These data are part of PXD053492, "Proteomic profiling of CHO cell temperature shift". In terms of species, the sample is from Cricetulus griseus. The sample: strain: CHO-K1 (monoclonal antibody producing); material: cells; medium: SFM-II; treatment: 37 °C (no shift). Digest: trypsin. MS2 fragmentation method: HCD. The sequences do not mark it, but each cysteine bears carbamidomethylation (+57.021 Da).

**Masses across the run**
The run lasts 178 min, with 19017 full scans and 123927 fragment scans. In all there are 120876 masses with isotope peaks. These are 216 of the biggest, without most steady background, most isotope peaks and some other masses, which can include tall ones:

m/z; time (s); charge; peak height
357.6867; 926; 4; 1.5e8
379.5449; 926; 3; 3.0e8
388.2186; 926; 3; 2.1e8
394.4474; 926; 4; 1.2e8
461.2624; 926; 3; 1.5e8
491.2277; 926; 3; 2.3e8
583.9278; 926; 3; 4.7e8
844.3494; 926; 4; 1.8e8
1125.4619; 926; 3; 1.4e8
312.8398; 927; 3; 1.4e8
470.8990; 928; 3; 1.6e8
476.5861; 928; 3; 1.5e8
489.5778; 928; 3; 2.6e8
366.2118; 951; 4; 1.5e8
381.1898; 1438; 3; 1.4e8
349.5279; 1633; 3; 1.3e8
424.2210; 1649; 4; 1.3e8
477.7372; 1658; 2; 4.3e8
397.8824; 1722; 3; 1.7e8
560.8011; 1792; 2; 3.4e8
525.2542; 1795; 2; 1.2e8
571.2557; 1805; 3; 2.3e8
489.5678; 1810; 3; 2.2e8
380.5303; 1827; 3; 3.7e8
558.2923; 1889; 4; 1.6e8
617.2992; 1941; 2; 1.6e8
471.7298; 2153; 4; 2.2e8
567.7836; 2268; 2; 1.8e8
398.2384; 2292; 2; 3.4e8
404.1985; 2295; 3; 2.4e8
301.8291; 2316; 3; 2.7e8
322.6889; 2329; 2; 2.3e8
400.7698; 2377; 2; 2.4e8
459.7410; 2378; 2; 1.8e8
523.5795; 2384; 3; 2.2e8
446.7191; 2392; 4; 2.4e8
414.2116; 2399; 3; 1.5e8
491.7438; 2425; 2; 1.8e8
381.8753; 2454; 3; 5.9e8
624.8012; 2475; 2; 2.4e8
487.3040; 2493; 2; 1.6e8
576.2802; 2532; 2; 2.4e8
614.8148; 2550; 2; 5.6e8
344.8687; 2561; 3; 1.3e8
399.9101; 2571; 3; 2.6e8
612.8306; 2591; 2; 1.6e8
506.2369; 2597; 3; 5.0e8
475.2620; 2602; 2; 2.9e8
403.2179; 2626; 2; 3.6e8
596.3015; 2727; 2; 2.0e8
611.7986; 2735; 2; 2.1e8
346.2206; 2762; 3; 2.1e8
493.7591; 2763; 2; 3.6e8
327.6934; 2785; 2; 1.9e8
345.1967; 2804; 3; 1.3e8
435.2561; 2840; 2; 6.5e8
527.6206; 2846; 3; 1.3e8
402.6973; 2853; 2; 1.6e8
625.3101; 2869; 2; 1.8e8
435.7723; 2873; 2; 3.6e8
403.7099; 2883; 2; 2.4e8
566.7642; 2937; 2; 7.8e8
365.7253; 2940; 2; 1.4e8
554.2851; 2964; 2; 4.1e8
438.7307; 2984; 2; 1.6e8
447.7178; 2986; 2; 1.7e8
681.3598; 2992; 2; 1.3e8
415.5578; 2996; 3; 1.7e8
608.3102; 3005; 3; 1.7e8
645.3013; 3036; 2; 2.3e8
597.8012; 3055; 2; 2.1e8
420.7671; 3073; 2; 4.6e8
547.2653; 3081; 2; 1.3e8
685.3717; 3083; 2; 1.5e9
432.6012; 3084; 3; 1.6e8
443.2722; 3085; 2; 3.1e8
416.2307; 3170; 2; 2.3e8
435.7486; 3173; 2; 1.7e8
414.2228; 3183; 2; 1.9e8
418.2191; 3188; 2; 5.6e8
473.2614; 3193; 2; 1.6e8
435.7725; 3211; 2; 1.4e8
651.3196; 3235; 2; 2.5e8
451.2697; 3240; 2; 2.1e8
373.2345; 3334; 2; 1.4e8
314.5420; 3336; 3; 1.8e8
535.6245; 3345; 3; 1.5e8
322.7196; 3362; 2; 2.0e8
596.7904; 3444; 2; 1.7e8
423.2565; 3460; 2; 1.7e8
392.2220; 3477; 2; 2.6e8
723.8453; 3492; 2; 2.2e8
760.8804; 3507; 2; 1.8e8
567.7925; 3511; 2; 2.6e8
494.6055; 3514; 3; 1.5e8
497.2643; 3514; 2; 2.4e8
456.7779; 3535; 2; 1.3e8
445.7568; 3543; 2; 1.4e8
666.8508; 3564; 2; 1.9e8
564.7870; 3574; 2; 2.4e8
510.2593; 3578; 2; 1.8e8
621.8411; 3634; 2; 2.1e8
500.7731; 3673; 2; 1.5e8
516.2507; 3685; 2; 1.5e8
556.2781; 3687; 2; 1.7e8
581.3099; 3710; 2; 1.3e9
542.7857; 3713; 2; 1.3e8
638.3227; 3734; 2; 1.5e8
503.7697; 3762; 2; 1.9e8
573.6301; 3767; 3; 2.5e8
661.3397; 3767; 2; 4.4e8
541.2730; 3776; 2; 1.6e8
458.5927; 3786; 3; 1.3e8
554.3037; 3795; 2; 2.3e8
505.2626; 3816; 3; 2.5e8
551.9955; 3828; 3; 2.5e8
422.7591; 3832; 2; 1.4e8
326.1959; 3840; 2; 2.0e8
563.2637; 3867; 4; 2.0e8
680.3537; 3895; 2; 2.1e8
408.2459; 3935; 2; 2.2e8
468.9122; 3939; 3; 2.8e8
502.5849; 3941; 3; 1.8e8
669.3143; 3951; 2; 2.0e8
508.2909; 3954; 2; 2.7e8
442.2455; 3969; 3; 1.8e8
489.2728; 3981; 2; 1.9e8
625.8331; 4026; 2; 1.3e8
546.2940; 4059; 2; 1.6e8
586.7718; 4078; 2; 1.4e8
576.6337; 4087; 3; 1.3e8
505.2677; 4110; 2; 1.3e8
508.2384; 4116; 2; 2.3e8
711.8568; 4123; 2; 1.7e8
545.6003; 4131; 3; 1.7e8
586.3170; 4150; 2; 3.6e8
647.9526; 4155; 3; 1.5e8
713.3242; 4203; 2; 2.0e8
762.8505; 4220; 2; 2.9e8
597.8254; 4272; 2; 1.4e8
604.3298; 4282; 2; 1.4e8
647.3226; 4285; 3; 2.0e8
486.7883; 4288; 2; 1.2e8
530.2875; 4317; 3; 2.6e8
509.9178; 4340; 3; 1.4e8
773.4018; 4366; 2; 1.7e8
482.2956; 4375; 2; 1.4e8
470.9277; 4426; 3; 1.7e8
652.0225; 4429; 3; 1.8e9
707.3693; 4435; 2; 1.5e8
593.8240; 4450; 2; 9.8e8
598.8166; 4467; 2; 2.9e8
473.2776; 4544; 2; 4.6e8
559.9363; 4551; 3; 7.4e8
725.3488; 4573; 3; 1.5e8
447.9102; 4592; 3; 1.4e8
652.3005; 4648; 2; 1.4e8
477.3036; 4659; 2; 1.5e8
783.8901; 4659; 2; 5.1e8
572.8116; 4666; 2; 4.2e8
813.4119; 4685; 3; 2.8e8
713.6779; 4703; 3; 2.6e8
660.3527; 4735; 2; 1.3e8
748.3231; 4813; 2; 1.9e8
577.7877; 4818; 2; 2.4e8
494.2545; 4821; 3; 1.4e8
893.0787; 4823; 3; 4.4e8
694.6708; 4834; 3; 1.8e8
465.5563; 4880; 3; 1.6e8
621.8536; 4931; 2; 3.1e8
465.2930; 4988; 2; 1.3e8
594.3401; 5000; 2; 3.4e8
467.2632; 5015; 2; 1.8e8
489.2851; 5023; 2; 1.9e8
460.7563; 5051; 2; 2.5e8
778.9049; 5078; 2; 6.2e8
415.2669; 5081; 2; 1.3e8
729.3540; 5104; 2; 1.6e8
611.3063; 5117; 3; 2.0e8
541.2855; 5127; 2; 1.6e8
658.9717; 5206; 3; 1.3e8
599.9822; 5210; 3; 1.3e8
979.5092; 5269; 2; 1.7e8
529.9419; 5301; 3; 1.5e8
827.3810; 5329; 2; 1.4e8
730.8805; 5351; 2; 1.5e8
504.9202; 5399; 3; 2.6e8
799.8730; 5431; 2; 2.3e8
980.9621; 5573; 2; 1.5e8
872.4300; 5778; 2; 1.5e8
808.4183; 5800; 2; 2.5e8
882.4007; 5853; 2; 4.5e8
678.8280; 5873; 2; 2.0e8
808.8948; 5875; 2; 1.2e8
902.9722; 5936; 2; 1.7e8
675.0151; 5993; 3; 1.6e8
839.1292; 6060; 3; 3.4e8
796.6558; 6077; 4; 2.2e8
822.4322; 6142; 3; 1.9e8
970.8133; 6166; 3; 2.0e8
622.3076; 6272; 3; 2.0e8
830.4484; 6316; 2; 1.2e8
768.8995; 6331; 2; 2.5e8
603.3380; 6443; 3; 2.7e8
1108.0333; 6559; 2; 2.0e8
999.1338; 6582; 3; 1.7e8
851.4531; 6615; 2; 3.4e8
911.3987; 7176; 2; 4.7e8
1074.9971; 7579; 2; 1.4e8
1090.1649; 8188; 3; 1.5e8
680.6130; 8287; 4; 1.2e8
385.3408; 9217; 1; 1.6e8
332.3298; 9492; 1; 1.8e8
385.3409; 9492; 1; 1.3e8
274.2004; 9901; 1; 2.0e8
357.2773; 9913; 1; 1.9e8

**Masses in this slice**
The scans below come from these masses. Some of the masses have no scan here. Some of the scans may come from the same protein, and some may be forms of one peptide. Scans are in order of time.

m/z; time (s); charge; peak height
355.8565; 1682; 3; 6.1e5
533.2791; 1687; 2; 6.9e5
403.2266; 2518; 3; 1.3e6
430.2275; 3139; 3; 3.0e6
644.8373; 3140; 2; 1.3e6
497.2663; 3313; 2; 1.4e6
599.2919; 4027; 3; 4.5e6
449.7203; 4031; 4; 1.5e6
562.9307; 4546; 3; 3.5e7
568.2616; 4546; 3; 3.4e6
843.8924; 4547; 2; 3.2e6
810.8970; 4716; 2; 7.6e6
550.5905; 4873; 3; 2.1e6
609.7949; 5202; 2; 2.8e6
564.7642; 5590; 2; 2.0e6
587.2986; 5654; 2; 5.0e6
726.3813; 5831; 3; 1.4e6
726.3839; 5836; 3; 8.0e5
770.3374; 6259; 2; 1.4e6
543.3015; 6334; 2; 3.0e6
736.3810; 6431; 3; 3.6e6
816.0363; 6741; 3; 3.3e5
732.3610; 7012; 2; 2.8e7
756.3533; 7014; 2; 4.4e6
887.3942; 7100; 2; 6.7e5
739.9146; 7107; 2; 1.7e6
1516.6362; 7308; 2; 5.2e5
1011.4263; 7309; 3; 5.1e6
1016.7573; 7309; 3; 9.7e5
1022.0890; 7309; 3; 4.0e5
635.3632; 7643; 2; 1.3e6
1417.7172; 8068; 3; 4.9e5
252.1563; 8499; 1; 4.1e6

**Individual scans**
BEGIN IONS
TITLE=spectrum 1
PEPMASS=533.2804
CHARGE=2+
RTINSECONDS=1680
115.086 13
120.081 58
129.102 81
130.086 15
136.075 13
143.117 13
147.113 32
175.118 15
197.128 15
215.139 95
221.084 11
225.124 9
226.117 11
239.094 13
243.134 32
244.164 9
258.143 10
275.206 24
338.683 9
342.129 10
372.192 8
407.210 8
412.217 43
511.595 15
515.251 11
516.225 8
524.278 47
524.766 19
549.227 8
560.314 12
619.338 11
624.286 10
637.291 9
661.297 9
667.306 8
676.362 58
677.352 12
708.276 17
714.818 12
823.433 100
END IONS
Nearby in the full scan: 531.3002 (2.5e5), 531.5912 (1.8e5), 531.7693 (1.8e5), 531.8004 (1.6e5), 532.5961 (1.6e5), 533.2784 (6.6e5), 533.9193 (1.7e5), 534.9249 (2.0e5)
Assignment: EIFGGTADKK
ID confidence: 99%
From: Myoferlin (Myof, A0A9J7JD84)
Peak labels: [(120.081, "F immonium"), (129.102, "y1-18"), (130.086, "y1-17"), (147.113, "y1"), (215.139, "a2"), (225.124, "b2-18"), (243.134, "b2"), (275.206, "y2"), (338.683, "y7^2"), (372.192, "b3-18"), (412.217, "y8^2"), (524.278, "p-18^2"), (524.766, "p-17^2"), (619.338, "y6"), (676.362, "y7"), (823.433, "y8")]

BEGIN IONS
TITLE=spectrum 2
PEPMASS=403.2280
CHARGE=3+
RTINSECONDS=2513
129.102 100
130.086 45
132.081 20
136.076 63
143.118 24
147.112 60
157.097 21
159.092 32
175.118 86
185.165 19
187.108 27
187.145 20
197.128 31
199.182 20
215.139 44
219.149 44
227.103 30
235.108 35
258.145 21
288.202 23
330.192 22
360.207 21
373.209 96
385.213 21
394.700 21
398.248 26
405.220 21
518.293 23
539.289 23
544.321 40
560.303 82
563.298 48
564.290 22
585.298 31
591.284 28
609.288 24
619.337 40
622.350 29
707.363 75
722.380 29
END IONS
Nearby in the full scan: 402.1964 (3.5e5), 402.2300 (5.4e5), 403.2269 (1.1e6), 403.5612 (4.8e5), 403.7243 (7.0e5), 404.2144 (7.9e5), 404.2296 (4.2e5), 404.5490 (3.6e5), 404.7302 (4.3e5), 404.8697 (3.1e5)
Assignment: LQHTELLPEK
ID confidence: 90%
From: Protein O-glucosyltransferase 1 (H671_4g13180, A0A061I158)
Peak labels: [(129.102, "y1-18"), (130.086, "y1-17"), (147.112, "y1"), (187.108, "y3^2"), (258.145, "y2-18"), (373.209, "y3"), (539.289, "y9-17^2"), (591.284, "b5-18"), (609.288, "b5"), (722.380, "b6")]

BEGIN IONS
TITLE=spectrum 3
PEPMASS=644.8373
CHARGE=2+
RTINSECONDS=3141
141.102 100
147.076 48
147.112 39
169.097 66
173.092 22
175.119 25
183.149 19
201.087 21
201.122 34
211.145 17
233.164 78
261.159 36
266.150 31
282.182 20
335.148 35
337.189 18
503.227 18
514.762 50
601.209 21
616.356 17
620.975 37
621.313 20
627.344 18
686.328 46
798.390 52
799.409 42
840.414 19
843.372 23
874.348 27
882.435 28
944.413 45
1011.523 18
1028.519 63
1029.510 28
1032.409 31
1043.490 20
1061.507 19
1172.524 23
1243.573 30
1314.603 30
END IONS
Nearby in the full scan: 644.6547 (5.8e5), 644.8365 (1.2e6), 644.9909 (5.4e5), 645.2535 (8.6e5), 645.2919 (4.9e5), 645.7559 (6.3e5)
Assignment: FLTQIHEAAMK
ID confidence: 99%
From: Myoferlin (Myof, A0A9J7JD84)
Peak labels: [(147.112, "y1"), (233.164, "a2"), (261.159, "b2"), (514.762, "y9^2"), (686.328, "y6"), (799.409, "y7"), (1011.523, "b9"), (1028.519, "y9")]
Probable second peptide in the scan: APPAPLAAAEVTNSGHSGER/3 at m/z 644.66, with b2 169.097, y1 175.119, b3 266.150, y8 843.372, y9 944.413, y10 1043.490, y11 1172.524, y13 1314.603

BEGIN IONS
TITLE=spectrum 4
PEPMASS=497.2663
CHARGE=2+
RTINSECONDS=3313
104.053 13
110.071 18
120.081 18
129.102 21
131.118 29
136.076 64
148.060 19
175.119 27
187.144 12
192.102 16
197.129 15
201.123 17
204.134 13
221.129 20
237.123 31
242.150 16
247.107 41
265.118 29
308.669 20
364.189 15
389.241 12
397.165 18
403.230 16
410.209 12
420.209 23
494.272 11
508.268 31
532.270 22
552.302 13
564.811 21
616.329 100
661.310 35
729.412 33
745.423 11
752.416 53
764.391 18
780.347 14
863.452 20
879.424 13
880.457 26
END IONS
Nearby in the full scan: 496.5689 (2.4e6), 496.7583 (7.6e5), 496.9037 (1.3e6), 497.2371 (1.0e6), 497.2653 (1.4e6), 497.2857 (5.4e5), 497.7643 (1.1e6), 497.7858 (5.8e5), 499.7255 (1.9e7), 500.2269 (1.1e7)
Assignment: YTLPVTDGK
ID confidence: 99%
From: Myoferlin (Myof, A0A9J7JD84)
Peak labels: [(129.102, "y1-18"), (136.076, "Y immonium"), (204.134, "y2"), (237.123, "a2"), (247.107, "b2-18"), (265.118, "b2"), (308.669, "y6^2"), (420.209, "y4"), (616.329, "y6"), (729.412, "y7")]
Probable second peptide in the scan: MHQVMSIEEVER/3 at m/z 496.57, with y1 175.119, b3 397.165, y3 403.230, y4 532.270, y5 661.310

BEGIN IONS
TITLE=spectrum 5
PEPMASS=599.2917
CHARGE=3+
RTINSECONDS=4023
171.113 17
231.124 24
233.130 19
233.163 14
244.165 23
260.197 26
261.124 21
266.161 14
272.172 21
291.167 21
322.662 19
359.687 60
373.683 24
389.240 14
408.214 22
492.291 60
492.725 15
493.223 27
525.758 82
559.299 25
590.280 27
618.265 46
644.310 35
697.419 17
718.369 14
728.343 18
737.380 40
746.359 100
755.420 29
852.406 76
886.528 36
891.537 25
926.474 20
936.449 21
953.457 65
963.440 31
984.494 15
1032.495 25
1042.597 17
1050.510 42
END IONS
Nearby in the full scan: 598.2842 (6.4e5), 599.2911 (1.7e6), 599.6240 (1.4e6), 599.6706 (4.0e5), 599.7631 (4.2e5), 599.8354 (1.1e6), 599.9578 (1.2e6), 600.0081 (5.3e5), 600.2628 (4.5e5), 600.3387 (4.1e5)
Assignment: KHFEGFPTDSNFELK
ID confidence: 99%
From: Prostaglandin reductase 1 (Ptgr1, A0A8C2LI73)
Peak labels: [(260.197, "y2"), (266.161, "b2"), (373.683, "b6^2"), (389.240, "y3"), (525.758, "y9^2"), (718.369, "a6"), (737.380, "y6"), (746.359, "b6"), (852.406, "y7"), (953.457, "y8"), (1032.495, "y9-18"), (1050.510, "y9")]

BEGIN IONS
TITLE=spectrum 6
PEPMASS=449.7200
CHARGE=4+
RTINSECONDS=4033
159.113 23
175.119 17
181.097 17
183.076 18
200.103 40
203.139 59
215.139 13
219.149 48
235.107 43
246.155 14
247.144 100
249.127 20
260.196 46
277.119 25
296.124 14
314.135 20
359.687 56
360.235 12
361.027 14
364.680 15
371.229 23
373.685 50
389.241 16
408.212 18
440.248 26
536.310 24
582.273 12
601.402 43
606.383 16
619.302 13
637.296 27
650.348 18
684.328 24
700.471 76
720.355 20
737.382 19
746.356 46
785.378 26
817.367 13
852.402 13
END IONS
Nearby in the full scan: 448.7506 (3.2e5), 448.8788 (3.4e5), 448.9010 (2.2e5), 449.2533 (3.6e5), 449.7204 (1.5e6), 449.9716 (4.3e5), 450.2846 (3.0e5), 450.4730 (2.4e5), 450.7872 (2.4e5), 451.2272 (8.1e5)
Same neutral mass as scan 5, in a different charge state and at about the same time. Shared peaks include that scan's b6, b6^2, y2, y3, y6 and y7.
Assignment: KHFEGFPTDSNFELK
ID confidence: 99%
From: Prostaglandin reductase 1 (Ptgr1, A0A8C2LI73)
Peak labels: [(260.196, "y2"), (296.124, "internal-PTD-18"), (314.135, "internal-PTD"), (364.680, "b6-18^2"), (371.229, "y3-18"), (373.685, "b6^2"), (389.241, "y3"), (536.310, "y4"), (582.273, "b5-17"), (619.302, "y11-17^2"), (650.348, "y5"), (720.355, "y6-17"), (737.382, "y6"), (746.356, "b6"), (852.402, "y7")]

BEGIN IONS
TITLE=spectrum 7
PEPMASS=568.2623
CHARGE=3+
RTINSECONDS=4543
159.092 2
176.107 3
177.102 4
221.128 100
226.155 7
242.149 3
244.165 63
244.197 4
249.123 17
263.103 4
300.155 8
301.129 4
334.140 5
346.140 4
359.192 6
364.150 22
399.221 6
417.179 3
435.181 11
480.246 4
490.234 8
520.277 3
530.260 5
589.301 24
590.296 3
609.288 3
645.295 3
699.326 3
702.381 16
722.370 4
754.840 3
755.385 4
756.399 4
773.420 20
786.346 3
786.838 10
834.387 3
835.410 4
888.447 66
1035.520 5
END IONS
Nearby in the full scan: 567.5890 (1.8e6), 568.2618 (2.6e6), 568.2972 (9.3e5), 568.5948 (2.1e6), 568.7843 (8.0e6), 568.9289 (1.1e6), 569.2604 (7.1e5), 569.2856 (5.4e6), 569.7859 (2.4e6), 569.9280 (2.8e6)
Assignment: IQYHEYM[Oxidation]LEGFEK
ID confidence: 90%
From: Prostaglandin reductase 1 (Ptgr1, A0A8C2LI73)
Peak labels: [(242.149, "b2"), (480.246, "y4"), (609.288, "y5"), (722.370, "y6"), (786.346, "y12-18^2"), (786.838, "y12-17^2"), (834.387, "b6")]
Probable second peptide in the scan: TFDAIVMDPK/2 at m/z 568.78, with y2 244.165, b2 249.123, y3 359.192, b3 364.150, y4 490.234, y5 589.301, y6 702.381, y7 773.420, y8 888.447, y9 1035.520

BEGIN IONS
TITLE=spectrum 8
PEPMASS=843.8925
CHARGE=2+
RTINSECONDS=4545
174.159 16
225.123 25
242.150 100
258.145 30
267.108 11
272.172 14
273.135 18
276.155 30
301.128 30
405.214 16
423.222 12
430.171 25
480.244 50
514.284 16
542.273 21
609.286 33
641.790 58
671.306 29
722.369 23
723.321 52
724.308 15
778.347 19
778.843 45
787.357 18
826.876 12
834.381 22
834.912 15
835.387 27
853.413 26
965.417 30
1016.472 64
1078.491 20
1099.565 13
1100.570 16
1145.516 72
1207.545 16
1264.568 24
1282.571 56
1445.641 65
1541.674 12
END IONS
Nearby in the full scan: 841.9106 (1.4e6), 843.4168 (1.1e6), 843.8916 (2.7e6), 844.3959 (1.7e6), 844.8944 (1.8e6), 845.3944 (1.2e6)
Compared with scan 7, this peptide measures about 15.99 Da lighter. Recurring here: that scan's b2, b6, y4, y5 and y6.
Assignment: IQYHEYMLEGFEK
ID confidence: 99%
From: Prostaglandin reductase 1 (Ptgr1, A0A8C2LI73)
Peak labels: [(225.123, "b2-17"), (242.150, "b2"), (258.145, "y2-18"), (267.108, "internal-HE"), (273.135, "internal-YH-28"), (276.155, "y2"), (301.128, "internal-YH"), (405.214, "b3"), (423.222, "y3"), (430.171, "internal-YHE"), (480.244, "y4"), (542.273, "b4"), (609.286, "y5"), (641.790, "y10^2"), (671.306, "b5"), (722.369, "y6"), (723.321, "y11^2"), (778.347, "y12-18^2"), (778.843, "y12-17^2"), (787.357, "y12^2"), (834.381, "b6"), (835.387, "p-17^2"), (853.413, "y7"), (965.417, "b7"), (1016.472, "y8"), (1078.491, "b8"), (1145.516, "y9"), (1207.545, "b9"), (1264.568, "b10"), (1282.571, "y10"), (1445.641, "y11")]

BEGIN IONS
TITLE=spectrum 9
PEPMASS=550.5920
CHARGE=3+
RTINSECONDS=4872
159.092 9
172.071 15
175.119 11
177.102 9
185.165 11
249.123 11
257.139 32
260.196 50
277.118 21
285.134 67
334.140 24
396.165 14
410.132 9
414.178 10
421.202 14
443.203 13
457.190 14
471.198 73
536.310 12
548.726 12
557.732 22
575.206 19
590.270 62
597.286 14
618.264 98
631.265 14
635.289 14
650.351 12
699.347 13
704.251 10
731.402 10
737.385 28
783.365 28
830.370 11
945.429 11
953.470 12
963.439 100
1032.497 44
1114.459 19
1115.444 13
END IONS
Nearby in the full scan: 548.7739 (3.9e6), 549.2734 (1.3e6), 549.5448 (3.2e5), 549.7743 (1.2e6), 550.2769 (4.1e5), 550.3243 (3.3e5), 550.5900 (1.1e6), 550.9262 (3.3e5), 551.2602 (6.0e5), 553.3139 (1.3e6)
Assignment: HFEGFPT[Dehydrated]DSNFELK
ID confidence: 45%
Alternatives: HFEGFPTD[Dehydrated]SNFELK, 35%; none of these, 20%
The site of the modification is ambiguous.
From: Prostaglandin reductase 1 (Ptgr1, A0A8C2LI73)
Peak labels for the leading candidate: [(249.123, "internal-FE-28"), (257.139, "a2"), (260.196, "y2"), (277.118, "internal-FE"), (285.134, "b2"), (334.140, "internal-FEG"), (396.165, "b3-18"), (414.178, "b3"), (443.203, "a4"), (457.190, "b8^2"), (471.198, "b4"), (536.310, "y4"), (548.726, "b10-18^2"), (557.732, "b10^2"), (590.270, "a5"), (618.264, "b5"), (631.265, "b11^2"), (650.351, "y5"), (737.385, "y6"), (1032.497, "y9"), (1114.459, "b10")]

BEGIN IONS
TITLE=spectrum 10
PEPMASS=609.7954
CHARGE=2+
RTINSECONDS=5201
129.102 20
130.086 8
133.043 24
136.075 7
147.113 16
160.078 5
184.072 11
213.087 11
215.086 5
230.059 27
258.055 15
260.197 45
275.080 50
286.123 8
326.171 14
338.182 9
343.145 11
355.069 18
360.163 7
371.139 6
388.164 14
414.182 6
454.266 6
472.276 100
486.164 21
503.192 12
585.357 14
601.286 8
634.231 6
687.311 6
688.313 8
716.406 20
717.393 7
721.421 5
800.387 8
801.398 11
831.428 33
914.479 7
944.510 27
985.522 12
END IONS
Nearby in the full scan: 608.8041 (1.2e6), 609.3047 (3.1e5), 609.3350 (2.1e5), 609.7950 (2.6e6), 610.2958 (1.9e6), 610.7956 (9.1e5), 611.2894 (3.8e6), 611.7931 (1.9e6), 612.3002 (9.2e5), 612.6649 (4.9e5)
Assignment: CNLDMIPDLK
ID confidence: 99%
From: Myoferlin (Myof, A0A9J7JD84)
Peak labels: [(129.102, "y1-18"), (130.086, "y1-17"), (133.043, "a1"), (147.113, "y1"), (213.087, "internal-PD"), (258.055, "b2-17"), (260.197, "y2"), (275.080, "b2"), (326.171, "internal-IPD"), (371.139, "b3-17"), (388.164, "b3"), (454.266, "y4-18"), (472.276, "y4"), (486.164, "b4-17"), (503.192, "b4"), (585.357, "y5"), (601.286, "p-17^2"), (634.231, "b5"), (716.406, "y6"), (831.428, "y7"), (944.510, "y8")]

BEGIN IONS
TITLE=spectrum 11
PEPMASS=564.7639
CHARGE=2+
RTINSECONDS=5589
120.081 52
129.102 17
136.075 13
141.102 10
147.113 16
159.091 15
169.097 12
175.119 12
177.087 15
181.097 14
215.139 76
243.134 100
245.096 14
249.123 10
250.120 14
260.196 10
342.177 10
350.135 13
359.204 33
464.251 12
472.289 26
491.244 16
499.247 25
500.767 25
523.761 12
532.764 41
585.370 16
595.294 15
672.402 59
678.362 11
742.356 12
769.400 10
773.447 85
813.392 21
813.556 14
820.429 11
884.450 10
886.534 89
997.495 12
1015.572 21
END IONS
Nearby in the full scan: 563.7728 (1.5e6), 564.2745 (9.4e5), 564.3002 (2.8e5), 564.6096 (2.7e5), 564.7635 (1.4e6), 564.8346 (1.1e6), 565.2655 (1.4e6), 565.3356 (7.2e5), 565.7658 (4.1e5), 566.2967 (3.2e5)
Assignment: M[Oxidation]PAAFMGM[Oxidation]LK
ID confidence: 95%
From: Prostaglandin reductase 1 (Ptgr1, A0A8C2LI73)
Peak labels: [(120.081, "F immonium"), (129.102, "y1-18"), (147.113, "y1"), (181.097, "b2-64"), (245.096, "b2"), (260.196, "y2"), (464.251, "y4"), (491.244, "y9^2"), (532.764, "p-64^2"), (595.294, "y5"), (678.362, "y6-64"), (742.356, "y6"), (813.392, "y7"), (884.450, "y8")]
Probable second peptide in the scan: IEITSLLPSR/2 at m/z 564.83, with y1 175.119, b2 243.134, y3 359.204, y4 472.289, y5 585.370, y6 672.402, y7 773.447, y8 886.534, y9 1015.572

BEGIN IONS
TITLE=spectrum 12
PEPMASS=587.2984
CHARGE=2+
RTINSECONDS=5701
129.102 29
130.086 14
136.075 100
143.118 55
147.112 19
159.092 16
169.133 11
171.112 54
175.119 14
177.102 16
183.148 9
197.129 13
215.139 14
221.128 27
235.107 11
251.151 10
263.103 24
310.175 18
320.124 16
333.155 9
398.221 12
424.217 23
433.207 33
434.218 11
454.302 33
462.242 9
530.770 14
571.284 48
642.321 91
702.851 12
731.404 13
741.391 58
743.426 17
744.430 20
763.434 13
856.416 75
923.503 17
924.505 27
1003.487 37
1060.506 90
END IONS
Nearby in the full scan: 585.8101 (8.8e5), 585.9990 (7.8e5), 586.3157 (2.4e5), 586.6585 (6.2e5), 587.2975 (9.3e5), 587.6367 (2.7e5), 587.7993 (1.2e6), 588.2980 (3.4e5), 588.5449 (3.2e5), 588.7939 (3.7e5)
Assignment: LGFDVAFNYK
ID confidence: 99%
From: Prostaglandin reductase 1 (Ptgr1, A0A8C2LI73)
Peak labels: [(129.102, "y1-18"), (130.086, "y1-17"), (136.075, "Y immonium"), (143.118, "a2"), (147.112, "y1"), (171.112, "b2"), (235.107, "internal-FD-28"), (263.103, "internal-FD"), (310.175, "y2"), (320.124, "internal-GFD"), (333.155, "internal-AFN"), (424.217, "y3"), (433.207, "b4"), (571.284, "y4"), (642.321, "y5"), (741.391, "y6"), (856.416, "y7"), (1003.487, "y8"), (1060.506, "y9")]

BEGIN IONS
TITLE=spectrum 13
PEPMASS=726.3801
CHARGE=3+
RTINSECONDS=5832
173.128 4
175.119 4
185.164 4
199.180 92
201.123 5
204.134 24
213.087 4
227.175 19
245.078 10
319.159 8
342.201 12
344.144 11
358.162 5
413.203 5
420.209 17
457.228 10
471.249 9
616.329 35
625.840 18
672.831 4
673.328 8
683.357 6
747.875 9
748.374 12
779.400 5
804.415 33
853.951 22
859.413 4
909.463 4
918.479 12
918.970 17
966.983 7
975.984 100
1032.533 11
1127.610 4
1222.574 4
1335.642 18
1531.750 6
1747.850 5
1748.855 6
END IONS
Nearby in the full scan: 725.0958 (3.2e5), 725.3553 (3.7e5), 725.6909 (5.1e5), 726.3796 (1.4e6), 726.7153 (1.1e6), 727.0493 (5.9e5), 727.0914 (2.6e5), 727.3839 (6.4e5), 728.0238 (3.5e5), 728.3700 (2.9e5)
Compared with scan 4, the neutral mass is about 1183.60 Da heavier. The peaks in common include scan 4's y2, y4 and y6.
Assignment: LIDEVIEDTRYTLPVTDGK
ID confidence: 99%
From: Myoferlin (Myof, A0A9J7JD84)
Peak labels: [(173.128, "internal-VT-28"), (199.180, "a2"), (201.123, "internal-VT"), (204.134, "y2"), (227.175, "b2"), (245.078, "internal-DE"), (319.159, "y3"), (342.201, "b3"), (344.144, "internal-DEV"), (358.162, "internal-IDE"), (413.203, "internal-PVTD"), (420.209, "y4"), (457.228, "internal-IDEV"), (471.249, "b4"), (616.329, "y6"), (625.840, "y11^2"), (683.357, "y12^2"), (747.875, "y13^2"), (748.374, "y13^2 isotope"), (804.415, "y14^2"), (853.951, "y15^2"), (909.463, "b8-18"), (918.479, "y16^2"), (966.983, "y17-18^2"), (975.984, "y17^2"), (1032.533, "y18^2")]

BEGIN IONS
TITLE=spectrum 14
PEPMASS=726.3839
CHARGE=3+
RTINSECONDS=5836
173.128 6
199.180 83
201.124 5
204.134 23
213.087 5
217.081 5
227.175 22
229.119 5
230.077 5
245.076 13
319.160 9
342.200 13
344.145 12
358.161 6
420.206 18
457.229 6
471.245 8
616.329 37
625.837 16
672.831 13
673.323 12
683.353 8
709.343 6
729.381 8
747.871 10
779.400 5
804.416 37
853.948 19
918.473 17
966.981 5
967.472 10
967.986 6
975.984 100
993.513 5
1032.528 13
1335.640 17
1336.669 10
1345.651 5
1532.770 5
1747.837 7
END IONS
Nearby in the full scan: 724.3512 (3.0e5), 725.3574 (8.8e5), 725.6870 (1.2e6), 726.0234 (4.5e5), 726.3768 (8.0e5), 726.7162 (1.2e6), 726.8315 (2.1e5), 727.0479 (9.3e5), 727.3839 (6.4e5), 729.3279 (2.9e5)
Same precursor as scan 13 and at about the same time. The peaks in common include that scan's y11^2, y12^2, y13^2, y14^2, y15^2, y16^2, y17^2 and y18^2.
Assignment: LIDEVIEDTRYTLPVTDGK
ID confidence: 99%
From: Myoferlin (Myof, A0A9J7JD84)
Peak labels: [(173.128, "internal-VT-28"), (199.180, "a2"), (201.124, "internal-VT"), (204.134, "y2"), (217.081, "internal-DT"), (227.175, "b2"), (229.119, "internal-ID"), (245.076, "internal-DE"), (319.160, "y3"), (342.200, "b3"), (344.145, "internal-DEV"), (358.161, "internal-IDE"), (420.206, "y4"), (457.229, "internal-IDEV"), (471.245, "b4"), (616.329, "y6"), (625.837, "y11^2"), (683.353, "y12^2"), (747.871, "y13^2"), (804.416, "y14^2"), (853.948, "y15^2"), (918.473, "y16^2"), (966.981, "y17-18^2"), (967.472, "y17-17^2"), (975.984, "y17^2"), (993.513, "y9"), (1032.528, "y18^2")]

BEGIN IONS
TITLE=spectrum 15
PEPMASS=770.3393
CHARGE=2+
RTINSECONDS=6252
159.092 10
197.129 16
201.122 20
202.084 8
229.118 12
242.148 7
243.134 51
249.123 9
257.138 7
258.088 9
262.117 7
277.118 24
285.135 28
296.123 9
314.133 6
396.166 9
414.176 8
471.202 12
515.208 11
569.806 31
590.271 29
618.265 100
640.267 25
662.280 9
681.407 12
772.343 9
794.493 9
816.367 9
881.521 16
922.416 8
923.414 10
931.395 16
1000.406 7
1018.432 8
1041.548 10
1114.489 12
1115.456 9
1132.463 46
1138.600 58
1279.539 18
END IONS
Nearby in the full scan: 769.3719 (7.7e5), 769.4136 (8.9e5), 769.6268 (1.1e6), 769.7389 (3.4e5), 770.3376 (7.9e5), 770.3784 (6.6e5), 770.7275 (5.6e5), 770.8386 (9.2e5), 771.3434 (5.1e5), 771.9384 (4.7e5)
Assignment: HFEGFPTDSNFEL
ID confidence: 99%
From: Prostaglandin reductase 1 (Ptgr1, A0A8C2LI73)
Peak labels: [(202.084, "internal-SN"), (243.134, "y2-18"), (249.123, "internal-FE-28"), (257.138, "a2"), (262.117, "internal-NF"), (277.118, "internal-FE"), (285.135, "b2"), (296.123, "internal-PTD-18"), (314.133, "internal-PTD"), (396.166, "b3-18"), (414.176, "b3"), (471.202, "b4"), (515.208, "internal-PTDSN"), (590.271, "a5"), (618.265, "b5"), (640.267, "b11^2"), (662.280, "internal-PTDSNF"), (816.367, "b7"), (922.416, "y8"), (931.395, "b8"), (1000.406, "b9-18"), (1018.432, "b9"), (1115.456, "b10-17"), (1132.463, "b10"), (1279.539, "b11")]

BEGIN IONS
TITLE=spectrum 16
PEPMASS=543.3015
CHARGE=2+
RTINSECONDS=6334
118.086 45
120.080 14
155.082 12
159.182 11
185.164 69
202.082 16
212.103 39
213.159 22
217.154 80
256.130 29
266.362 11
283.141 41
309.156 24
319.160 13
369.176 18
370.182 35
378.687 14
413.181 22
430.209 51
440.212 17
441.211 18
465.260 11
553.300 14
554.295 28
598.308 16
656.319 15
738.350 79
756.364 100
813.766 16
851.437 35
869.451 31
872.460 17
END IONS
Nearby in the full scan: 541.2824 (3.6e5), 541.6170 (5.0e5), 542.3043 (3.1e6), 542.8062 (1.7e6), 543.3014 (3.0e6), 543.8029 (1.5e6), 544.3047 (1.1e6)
Assignment: NPAFPAGTIVV
ID confidence: 99%
From: Prostaglandin reductase 1 (Ptgr1, A0A8C2LI73)
Peak labels: [(118.086, "y1"), (120.080, "F immonium"), (185.164, "internal-IV-28"), (212.103, "b2"), (213.159, "internal-IV"), (217.154, "y2"), (283.141, "b3"), (413.181, "b4-17"), (430.209, "b4"), (738.350, "b8-18"), (756.364, "b8"), (851.437, "b9-18"), (869.451, "b9")]

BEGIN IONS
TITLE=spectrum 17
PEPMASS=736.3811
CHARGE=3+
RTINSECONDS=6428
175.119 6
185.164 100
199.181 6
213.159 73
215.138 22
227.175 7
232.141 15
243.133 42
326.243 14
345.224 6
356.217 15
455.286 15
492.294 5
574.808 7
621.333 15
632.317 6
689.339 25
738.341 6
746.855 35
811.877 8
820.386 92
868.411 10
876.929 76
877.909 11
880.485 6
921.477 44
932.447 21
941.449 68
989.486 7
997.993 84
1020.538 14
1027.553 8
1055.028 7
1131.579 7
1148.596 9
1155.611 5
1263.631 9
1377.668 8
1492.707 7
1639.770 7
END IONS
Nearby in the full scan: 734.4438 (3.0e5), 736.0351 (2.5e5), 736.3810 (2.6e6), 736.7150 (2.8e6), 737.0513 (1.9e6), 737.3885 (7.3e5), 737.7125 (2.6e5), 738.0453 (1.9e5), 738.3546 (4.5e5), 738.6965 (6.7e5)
Assignment: VIIELFDNDQVGKDEFLGR
ID confidence: 99%
From: Myoferlin (Myof, A0A9J7JD84)
Peak labels: [(175.119, "y1"), (185.164, "a2"), (199.181, "internal-II-28"), (213.159, "b2"), (215.138, "internal-IE-28"), (227.175, "internal-II"), (232.141, "y2"), (243.133, "internal-IE"), (326.243, "b3"), (345.224, "y3"), (356.217, "internal-IIE"), (455.286, "b4"), (492.294, "y4"), (574.808, "y10^2"), (621.333, "y5"), (632.317, "y11^2"), (689.339, "y12^2"), (738.341, "y13-17^2"), (746.855, "y13^2"), (811.877, "y14-17^2"), (820.386, "y14^2"), (868.411, "y15-17^2"), (876.929, "y15^2"), (921.477, "y8"), (932.447, "y16-18^2"), (941.449, "y16^2"), (989.486, "y17-17^2"), (997.993, "y17^2"), (1020.538, "y9"), (1131.579, "y10-17"), (1148.596, "y10"), (1263.631, "y11"), (1377.668, "y12"), (1492.707, "y13"), (1639.770, "y14")]

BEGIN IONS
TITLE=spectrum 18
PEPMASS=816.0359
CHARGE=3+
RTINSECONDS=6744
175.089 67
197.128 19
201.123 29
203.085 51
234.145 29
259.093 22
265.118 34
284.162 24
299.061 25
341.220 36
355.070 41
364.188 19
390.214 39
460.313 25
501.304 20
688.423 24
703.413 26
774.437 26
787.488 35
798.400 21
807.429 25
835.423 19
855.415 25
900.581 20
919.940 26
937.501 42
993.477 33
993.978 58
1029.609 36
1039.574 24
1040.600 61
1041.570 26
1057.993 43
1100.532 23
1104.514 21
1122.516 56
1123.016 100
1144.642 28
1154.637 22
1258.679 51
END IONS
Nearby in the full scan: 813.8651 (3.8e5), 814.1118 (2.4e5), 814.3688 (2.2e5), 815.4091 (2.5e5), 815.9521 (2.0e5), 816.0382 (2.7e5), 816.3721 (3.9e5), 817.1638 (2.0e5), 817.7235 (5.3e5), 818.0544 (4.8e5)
Assignment: AMEEFEDREGWEYASLIGWK
ID confidence: 90%
From: Myoferlin (Myof, A0A9J7JD84)
Peak labels: [(175.089, "a2"), (203.085, "b2"), (390.214, "y3"), (703.413, "y6"), (855.415, "y14^2"), (919.940, "y15^2"), (993.477, "y16^2"), (993.978, "y16^2 isotope"), (1057.993, "y17^2"), (1122.516, "y18^2"), (1123.016, "y18^2 isotope")]
Probable second peptide in the scan: LSTANDEIVEVLLSK/2 at m/z 815.95, with b2 201.123, y2 234.145, y4 460.313, y6 688.423, y7 787.488, y8 900.581, y10 1144.642

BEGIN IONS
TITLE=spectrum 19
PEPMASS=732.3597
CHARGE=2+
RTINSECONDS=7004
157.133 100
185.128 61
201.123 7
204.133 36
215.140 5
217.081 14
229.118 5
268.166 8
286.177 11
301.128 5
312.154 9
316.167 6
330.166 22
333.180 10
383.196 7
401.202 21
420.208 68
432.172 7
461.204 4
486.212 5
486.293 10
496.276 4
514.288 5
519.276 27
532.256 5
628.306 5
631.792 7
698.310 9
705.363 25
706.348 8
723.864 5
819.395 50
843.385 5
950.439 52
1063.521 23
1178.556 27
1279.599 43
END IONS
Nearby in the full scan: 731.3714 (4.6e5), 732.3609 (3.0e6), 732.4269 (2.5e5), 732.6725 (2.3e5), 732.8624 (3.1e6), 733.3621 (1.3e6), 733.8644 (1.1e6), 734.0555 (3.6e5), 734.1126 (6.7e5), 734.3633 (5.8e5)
Assignment: ALTDLMNWVSEGK
ID confidence: 99%
From: Prostaglandin reductase 1 (Ptgr1, A0A8C2LI73)
Peak labels: [(157.133, "a2"), (185.128, "b2"), (201.123, "internal-DL-28"), (204.133, "y2"), (215.140, "internal-LT"), (217.081, "internal-TD"), (229.118, "internal-DL"), (268.166, "b3-18"), (286.177, "b3"), (301.128, "internal-NW"), (312.154, "internal-LTD-18"), (330.166, "internal-LTD"), (333.180, "y3"), (383.196, "b4-18"), (401.202, "b4"), (420.208, "y4"), (432.172, "internal-MNW"), (461.204, "internal-TDLM"), (486.293, "a5"), (496.276, "b5-18"), (514.288, "b5"), (519.276, "y5"), (532.256, "y9^2"), (631.792, "y11-17^2"), (705.363, "y6"), (819.395, "y7"), (950.439, "y8"), (1063.521, "y9"), (1178.556, "y10"), (1279.599, "y11")]

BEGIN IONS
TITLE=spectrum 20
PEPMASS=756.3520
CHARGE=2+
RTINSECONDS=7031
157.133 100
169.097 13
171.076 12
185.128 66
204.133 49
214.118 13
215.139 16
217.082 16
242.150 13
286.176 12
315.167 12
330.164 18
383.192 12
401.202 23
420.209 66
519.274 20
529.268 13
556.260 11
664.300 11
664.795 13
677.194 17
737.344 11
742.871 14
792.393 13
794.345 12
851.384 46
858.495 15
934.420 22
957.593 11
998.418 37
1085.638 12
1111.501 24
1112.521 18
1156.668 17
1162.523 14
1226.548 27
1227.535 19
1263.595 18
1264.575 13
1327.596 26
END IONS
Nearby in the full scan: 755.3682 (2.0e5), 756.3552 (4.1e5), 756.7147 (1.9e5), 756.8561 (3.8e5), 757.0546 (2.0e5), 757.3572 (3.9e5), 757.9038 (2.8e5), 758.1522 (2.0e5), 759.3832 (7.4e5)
Compared with scan 19, the neutral mass is about 47.98 Da heavier. Recurring here: scan 19's b2, b3, b4, y2, y4 and y5. Shifted by that mass, divided by the ion's charge: scan 19's y8 to 998.418, y9 to 1111.501, y9^2 to 556.260, y10 to 1226.548, y11 to 1327.596.
Assignment: ALTDLM[Oxidation]NW[Dioxidation]VSEGK
ID confidence: 90%
From: Prostaglandin reductase 1 (Ptgr1, A0A8C2LI73)
Peak labels: [(157.133, "a2"), (185.128, "b2"), (204.133, "y2"), (215.139, "internal-LT"), (217.082, "internal-TD"), (286.176, "b3"), (315.167, "y3-18"), (330.164, "internal-LTD"), (383.192, "b4-18"), (401.202, "b4"), (420.209, "y4"), (519.274, "y5"), (556.260, "y9^2"), (664.300, "y11^2"), (737.344, "y6"), (851.384, "y7"), (934.420, "y8-64"), (998.418, "y8"), (1111.501, "y9"), (1162.523, "b10-17"), (1226.548, "y10"), (1327.596, "y11")]

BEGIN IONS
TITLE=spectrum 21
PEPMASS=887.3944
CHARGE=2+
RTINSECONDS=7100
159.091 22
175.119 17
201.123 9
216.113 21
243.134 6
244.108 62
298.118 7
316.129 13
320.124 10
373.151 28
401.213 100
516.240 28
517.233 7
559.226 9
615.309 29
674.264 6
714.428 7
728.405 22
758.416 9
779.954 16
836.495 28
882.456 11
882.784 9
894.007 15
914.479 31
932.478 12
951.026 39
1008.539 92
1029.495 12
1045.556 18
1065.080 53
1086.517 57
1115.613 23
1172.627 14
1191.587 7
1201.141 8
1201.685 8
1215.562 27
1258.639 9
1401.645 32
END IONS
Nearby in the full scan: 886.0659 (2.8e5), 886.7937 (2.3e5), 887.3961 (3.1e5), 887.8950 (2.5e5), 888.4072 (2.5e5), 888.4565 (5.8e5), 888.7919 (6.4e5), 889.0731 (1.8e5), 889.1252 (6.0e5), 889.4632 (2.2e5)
Assignment: GWEWEGDWIVDPER
ID confidence: 99%
From: Myoferlin (Myof, A0A9J7JD84)
Peak labels: [(159.091, "W immonium"), (175.119, "y1"), (216.113, "a2"), (244.108, "b2"), (298.118, "internal-WE-18"), (316.129, "internal-WE"), (373.151, "b3"), (401.213, "y3"), (516.240, "y4"), (559.226, "b4"), (615.309, "y5"), (914.479, "y7"), (1029.495, "y8"), (1086.517, "y9"), (1215.562, "y10"), (1401.645, "y11")]

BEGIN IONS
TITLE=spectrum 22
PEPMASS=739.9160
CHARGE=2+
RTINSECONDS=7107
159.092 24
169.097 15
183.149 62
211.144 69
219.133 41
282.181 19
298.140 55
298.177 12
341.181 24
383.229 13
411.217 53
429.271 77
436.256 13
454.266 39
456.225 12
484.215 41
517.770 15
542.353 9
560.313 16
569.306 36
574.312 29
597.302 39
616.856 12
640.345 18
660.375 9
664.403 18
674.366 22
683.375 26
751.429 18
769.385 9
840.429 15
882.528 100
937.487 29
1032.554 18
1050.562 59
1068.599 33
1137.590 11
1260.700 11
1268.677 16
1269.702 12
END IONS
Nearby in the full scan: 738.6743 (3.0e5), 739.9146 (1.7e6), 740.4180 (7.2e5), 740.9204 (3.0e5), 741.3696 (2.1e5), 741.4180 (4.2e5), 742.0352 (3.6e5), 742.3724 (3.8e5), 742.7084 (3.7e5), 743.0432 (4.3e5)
Assignment: LPAEWPDKLPLSL
ID confidence: 99%
From: Prostaglandin reductase 1 (Ptgr1, A0A8C2LI73)
Peak labels: [(159.092, "W immonium"), (169.097, "internal-PA"), (183.149, "a2"), (211.144, "b2"), (219.133, "y2"), (282.181, "b3"), (298.140, "internal-PAE"), (298.177, "internal-PLS"), (341.181, "internal-PDK"), (383.229, "a4"), (411.217, "b4"), (429.271, "y4"), (454.266, "internal-PDKL"), (484.215, "internal-PAEW"), (542.353, "y5"), (569.306, "a5"), (574.312, "b10^2"), (597.302, "b5"), (664.403, "internal-PDKLPL"), (674.366, "b12^2"), (683.375, "y12^2"), (882.528, "y8"), (937.487, "b8"), (1032.554, "b9-18"), (1050.562, "b9"), (1068.599, "y9"), (1260.700, "b11"), (1268.677, "y11")]

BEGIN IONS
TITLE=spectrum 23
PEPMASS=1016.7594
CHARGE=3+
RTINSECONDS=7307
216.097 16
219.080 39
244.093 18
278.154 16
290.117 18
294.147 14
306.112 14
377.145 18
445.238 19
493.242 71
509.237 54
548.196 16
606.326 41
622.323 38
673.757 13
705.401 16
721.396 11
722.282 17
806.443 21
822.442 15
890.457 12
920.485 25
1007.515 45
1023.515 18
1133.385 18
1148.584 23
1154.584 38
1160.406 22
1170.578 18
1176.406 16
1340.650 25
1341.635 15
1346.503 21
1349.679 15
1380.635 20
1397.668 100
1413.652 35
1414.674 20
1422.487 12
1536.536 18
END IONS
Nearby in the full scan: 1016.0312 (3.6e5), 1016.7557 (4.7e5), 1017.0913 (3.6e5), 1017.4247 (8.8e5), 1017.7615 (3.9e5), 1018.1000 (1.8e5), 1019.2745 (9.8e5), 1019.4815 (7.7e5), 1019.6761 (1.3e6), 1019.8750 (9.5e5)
Assignment: M[Oxidation]ASPDGYDCYFDNVGGEFSNTVISQMK
ID confidence: 99%
From: Prostaglandin reductase 1 (Ptgr1, A0A8C2LI73)
Peak labels: [(216.097, "internal-NT"), (219.080, "b2"), (244.093, "internal-GGE"), (278.154, "y2"), (306.112, "b3"), (377.145, "internal-FDN"), (493.242, "y4"), (548.196, "internal-PDGYD"), (606.326, "y5"), (705.401, "y6"), (806.443, "y7"), (920.485, "y8"), (1007.515, "y9"), (1154.584, "y10"), (1176.406, "b10"), (1340.650, "y12"), (1380.635, "y13-17"), (1397.668, "y13")]

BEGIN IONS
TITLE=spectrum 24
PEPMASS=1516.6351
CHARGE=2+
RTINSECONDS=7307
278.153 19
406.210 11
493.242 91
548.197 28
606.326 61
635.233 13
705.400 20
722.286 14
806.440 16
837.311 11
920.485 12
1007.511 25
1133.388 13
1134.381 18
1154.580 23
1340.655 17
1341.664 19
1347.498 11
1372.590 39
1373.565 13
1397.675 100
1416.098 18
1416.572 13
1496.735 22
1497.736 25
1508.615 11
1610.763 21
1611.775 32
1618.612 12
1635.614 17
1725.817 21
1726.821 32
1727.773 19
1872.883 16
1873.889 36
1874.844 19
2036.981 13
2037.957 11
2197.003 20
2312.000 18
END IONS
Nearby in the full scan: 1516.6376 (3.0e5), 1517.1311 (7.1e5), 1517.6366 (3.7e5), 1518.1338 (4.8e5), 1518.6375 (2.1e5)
Relative to scan 23, the neutral mass is about 16.00 Da lighter. Recurring here: that scan's y5, y6, y7, y8, y9, y10, y12 and y13.
Assignment: MASPDGYDCYFDNVGGEFSNTVISQMK
ID confidence: 99%
From: Prostaglandin reductase 1 (Ptgr1, A0A8C2LI73)
Peak labels: [(278.153, "y2"), (406.210, "y3"), (493.242, "y4"), (548.197, "internal-PDGYD"), (606.326, "y5"), (705.400, "y6"), (722.286, "b7"), (806.440, "y7"), (837.311, "b8"), (920.485, "y8"), (1007.511, "y9"), (1154.580, "y10"), (1340.655, "y12"), (1341.664, "y12 isotope"), (1397.675, "y13"), (1496.735, "y14"), (1497.736, "y14 isotope"), (1610.763, "y15"), (1611.775, "y15 isotope"), (1618.612, "b14-17"), (1635.614, "b14"), (1725.817, "y16"), (1726.821, "y16 isotope"), (1872.883, "y17"), (1873.889, "y17 isotope")]

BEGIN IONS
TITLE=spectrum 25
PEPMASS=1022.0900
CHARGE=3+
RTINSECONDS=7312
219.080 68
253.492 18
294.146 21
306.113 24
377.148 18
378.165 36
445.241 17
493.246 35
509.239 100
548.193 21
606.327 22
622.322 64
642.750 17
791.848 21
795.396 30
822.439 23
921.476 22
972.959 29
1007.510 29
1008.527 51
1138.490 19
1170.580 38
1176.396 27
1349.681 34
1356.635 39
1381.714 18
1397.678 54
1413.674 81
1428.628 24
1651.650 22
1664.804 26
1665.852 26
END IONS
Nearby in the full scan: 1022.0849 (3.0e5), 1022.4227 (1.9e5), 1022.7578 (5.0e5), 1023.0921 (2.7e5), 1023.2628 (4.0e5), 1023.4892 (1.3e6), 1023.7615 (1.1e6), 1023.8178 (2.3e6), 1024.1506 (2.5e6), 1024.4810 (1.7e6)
Relative to scan 23, the neutral mass is about 15.99 Da heavier. Shared peaks include that scan's b2, b3 and b10. Moved by the same mass: that scan's y2 to 294.146, y4 to 509.239, y5 to 622.322, y7 to 822.439, y10 to 1170.580.
Assignment: M[Oxidation]ASPDGYDCYFDNVGGEFSNTVISQM[Oxidation]K
ID confidence: 90%
From: Prostaglandin reductase 1 (Ptgr1, A0A8C2LI73)
Peak labels: [(219.080, "b2"), (294.146, "y2"), (306.113, "b3"), (377.148, "internal-FDN"), (445.241, "y4-64"), (509.239, "y4"), (622.322, "y5"), (822.439, "y7"), (1170.580, "y10"), (1176.396, "b10"), (1356.635, "y12"), (1413.674, "y13")]

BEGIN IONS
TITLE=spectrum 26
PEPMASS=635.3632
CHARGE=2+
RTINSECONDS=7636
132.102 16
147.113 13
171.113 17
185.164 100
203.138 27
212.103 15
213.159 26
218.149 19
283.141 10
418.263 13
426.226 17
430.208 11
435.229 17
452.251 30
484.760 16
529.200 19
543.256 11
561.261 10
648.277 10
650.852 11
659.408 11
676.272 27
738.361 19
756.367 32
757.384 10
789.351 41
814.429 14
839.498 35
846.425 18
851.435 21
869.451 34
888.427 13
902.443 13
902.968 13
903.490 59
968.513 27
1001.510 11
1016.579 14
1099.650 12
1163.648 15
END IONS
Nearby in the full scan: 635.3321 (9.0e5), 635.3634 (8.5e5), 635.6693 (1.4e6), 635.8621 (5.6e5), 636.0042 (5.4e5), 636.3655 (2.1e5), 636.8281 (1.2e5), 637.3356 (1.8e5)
Against scan 16, this peptide measures about 184.12 Da heavier. Recurring here: that scan's b2, b3, b4, b8 and b9.
Assignment: NPAFPAGTIVVAL
ID confidence: 99%
From: Prostaglandin reductase 1 (Ptgr1, A0A8C2LI73)
Peak labels: [(132.102, "y1"), (203.138, "y2"), (212.103, "b2"), (283.141, "b3"), (430.208, "b4"), (738.361, "b8-18"), (756.367, "b8"), (851.435, "b9-18"), (869.451, "b9"), (968.513, "b10")]

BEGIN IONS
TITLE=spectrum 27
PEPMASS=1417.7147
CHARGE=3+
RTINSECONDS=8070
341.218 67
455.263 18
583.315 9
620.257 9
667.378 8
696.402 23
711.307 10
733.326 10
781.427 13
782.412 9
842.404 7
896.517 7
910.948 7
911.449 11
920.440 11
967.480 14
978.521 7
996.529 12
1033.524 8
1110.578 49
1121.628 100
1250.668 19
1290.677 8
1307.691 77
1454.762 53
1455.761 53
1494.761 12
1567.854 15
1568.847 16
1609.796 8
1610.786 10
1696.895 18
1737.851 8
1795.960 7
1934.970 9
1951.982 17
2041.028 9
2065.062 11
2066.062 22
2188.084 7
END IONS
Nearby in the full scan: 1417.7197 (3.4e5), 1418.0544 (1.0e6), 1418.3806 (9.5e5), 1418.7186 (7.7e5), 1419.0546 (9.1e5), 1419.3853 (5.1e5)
Assignment: TTEIIHSTLNPTWDQTIIFDEVEIFGEPQTVLQNPPK
ID confidence: 99%
From: Myoferlin (Myof, A0A9J7JD84)
Peak labels: [(341.218, "y3"), (455.263, "y4"), (583.315, "y5"), (667.378, "internal-PQTVLQ"), (696.402, "y6"), (782.412, "b7"), (896.517, "y8"), (910.948, "b16-18^2"), (911.449, "b16-17^2"), (967.480, "b17-18^2"), (978.521, "b9-18"), (996.529, "b9"), (1110.578, "b10"), (1121.628, "y10"), (1250.668, "y11"), (1290.677, "b12-18"), (1307.691, "y12"), (1454.762, "y13"), (1455.761, "y13 isotope"), (1494.761, "b13"), (1567.854, "y14"), (1568.847, "y14 isotope"), (1609.796, "b14"), (1610.786, "b14 isotope"), (1696.895, "y15"), (1737.851, "b15"), (1795.960, "y16"), (1934.970, "b17-17"), (1951.982, "b17"), (2065.062, "b18"), (2066.062, "b18 isotope")]

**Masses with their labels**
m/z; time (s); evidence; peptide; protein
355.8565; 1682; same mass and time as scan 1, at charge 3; EIFGGTADKK; Myof
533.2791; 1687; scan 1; EIFGGTADKK; Myof
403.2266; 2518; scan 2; LQHTELLPEK; Protein O-glucosyltransferase 1 (A0A061I158)
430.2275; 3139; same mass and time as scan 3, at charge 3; FLTQIHEAAMK; Myof
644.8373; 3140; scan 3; FLTQIHEAAMK; Myof
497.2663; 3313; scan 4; YTLPVTDGK; Myof
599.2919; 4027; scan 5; KHFEGFPTDSNFELK; Ptgr1
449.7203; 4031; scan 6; KHFEGFPTDSNFELK; Ptgr1
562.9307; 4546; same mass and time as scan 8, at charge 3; IQYHEYMLEGFEK; Ptgr1
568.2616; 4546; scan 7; IQYHEYM[Oxidation]LEGFEK; Ptgr1
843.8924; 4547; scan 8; IQYHEYMLEGFEK; Ptgr1
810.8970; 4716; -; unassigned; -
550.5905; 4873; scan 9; HFEGFPT[Dehydrated]DSNFELK (site uncertain); Ptgr1
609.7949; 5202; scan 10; CNLDMIPDLK; Myof
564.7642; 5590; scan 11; M[Oxidation]PAAFMGM[Oxidation]LK; Ptgr1
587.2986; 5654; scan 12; LGFDVAFNYK; Ptgr1
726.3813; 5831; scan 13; LIDEVIEDTRYTLPVTDGK; Myof
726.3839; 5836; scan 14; LIDEVIEDTRYTLPVTDGK; Myof
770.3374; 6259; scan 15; HFEGFPTDSNFEL; Ptgr1
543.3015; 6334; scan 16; NPAFPAGTIVV; Ptgr1
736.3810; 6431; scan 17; VIIELFDNDQVGKDEFLGR; Myof
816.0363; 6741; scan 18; AMEEFEDREGWEYASLIGWK; Myof
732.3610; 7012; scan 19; ALTDLMNWVSEGK; Ptgr1
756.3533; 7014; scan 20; ALTDLM[Oxidation]NW[Dioxidation]VSEGK; Ptgr1
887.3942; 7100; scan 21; GWEWEGDWIVDPER; Myof
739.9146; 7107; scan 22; LPAEWPDKLPLSL; Ptgr1
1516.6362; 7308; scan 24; MASPDGYDCYFDNVGGEFSNTVISQMK; Ptgr1
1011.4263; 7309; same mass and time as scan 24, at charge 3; MASPDGYDCYFDNVGGEFSNTVISQMK; Ptgr1
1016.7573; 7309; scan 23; M[Oxidation]ASPDGYDCYFDNVGGEFSNTVISQMK; Ptgr1
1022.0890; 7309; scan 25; M[Oxidation]ASPDGYDCYFDNVGGEFSNTVISQM[Oxidation]K; Ptgr1
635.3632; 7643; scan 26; NPAFPAGTIVVAL; Ptgr1
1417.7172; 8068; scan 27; TTEIIHSTLNPTWDQTIIFDEVEIFGEPQTVLQNPPK; Myof
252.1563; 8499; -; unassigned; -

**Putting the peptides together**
- Scans 1, 3, 4, 10, 13, 14, 17, 18, 21 and 27: 9 peptides of Myoferlin (Myof, A0A9J7JD84). These scans cover residues 383-392, 694-712, 729-739, 904-917, 1041-1060, 1174-1229 and 1938-1947 of its 2080 residues.
- Scans 5, 6, 7, 8, 9, 11, 12, 15, 16, 19, 20, 22, 23, 24, 25 and 26: 11 peptides of Prostaglandin reductase 1 (Ptgr1, A0A8C2LI73). These scans cover residues 11-25, 76-88, 105-117, 185-194, 205-231 and 283-318 of its 329 residues.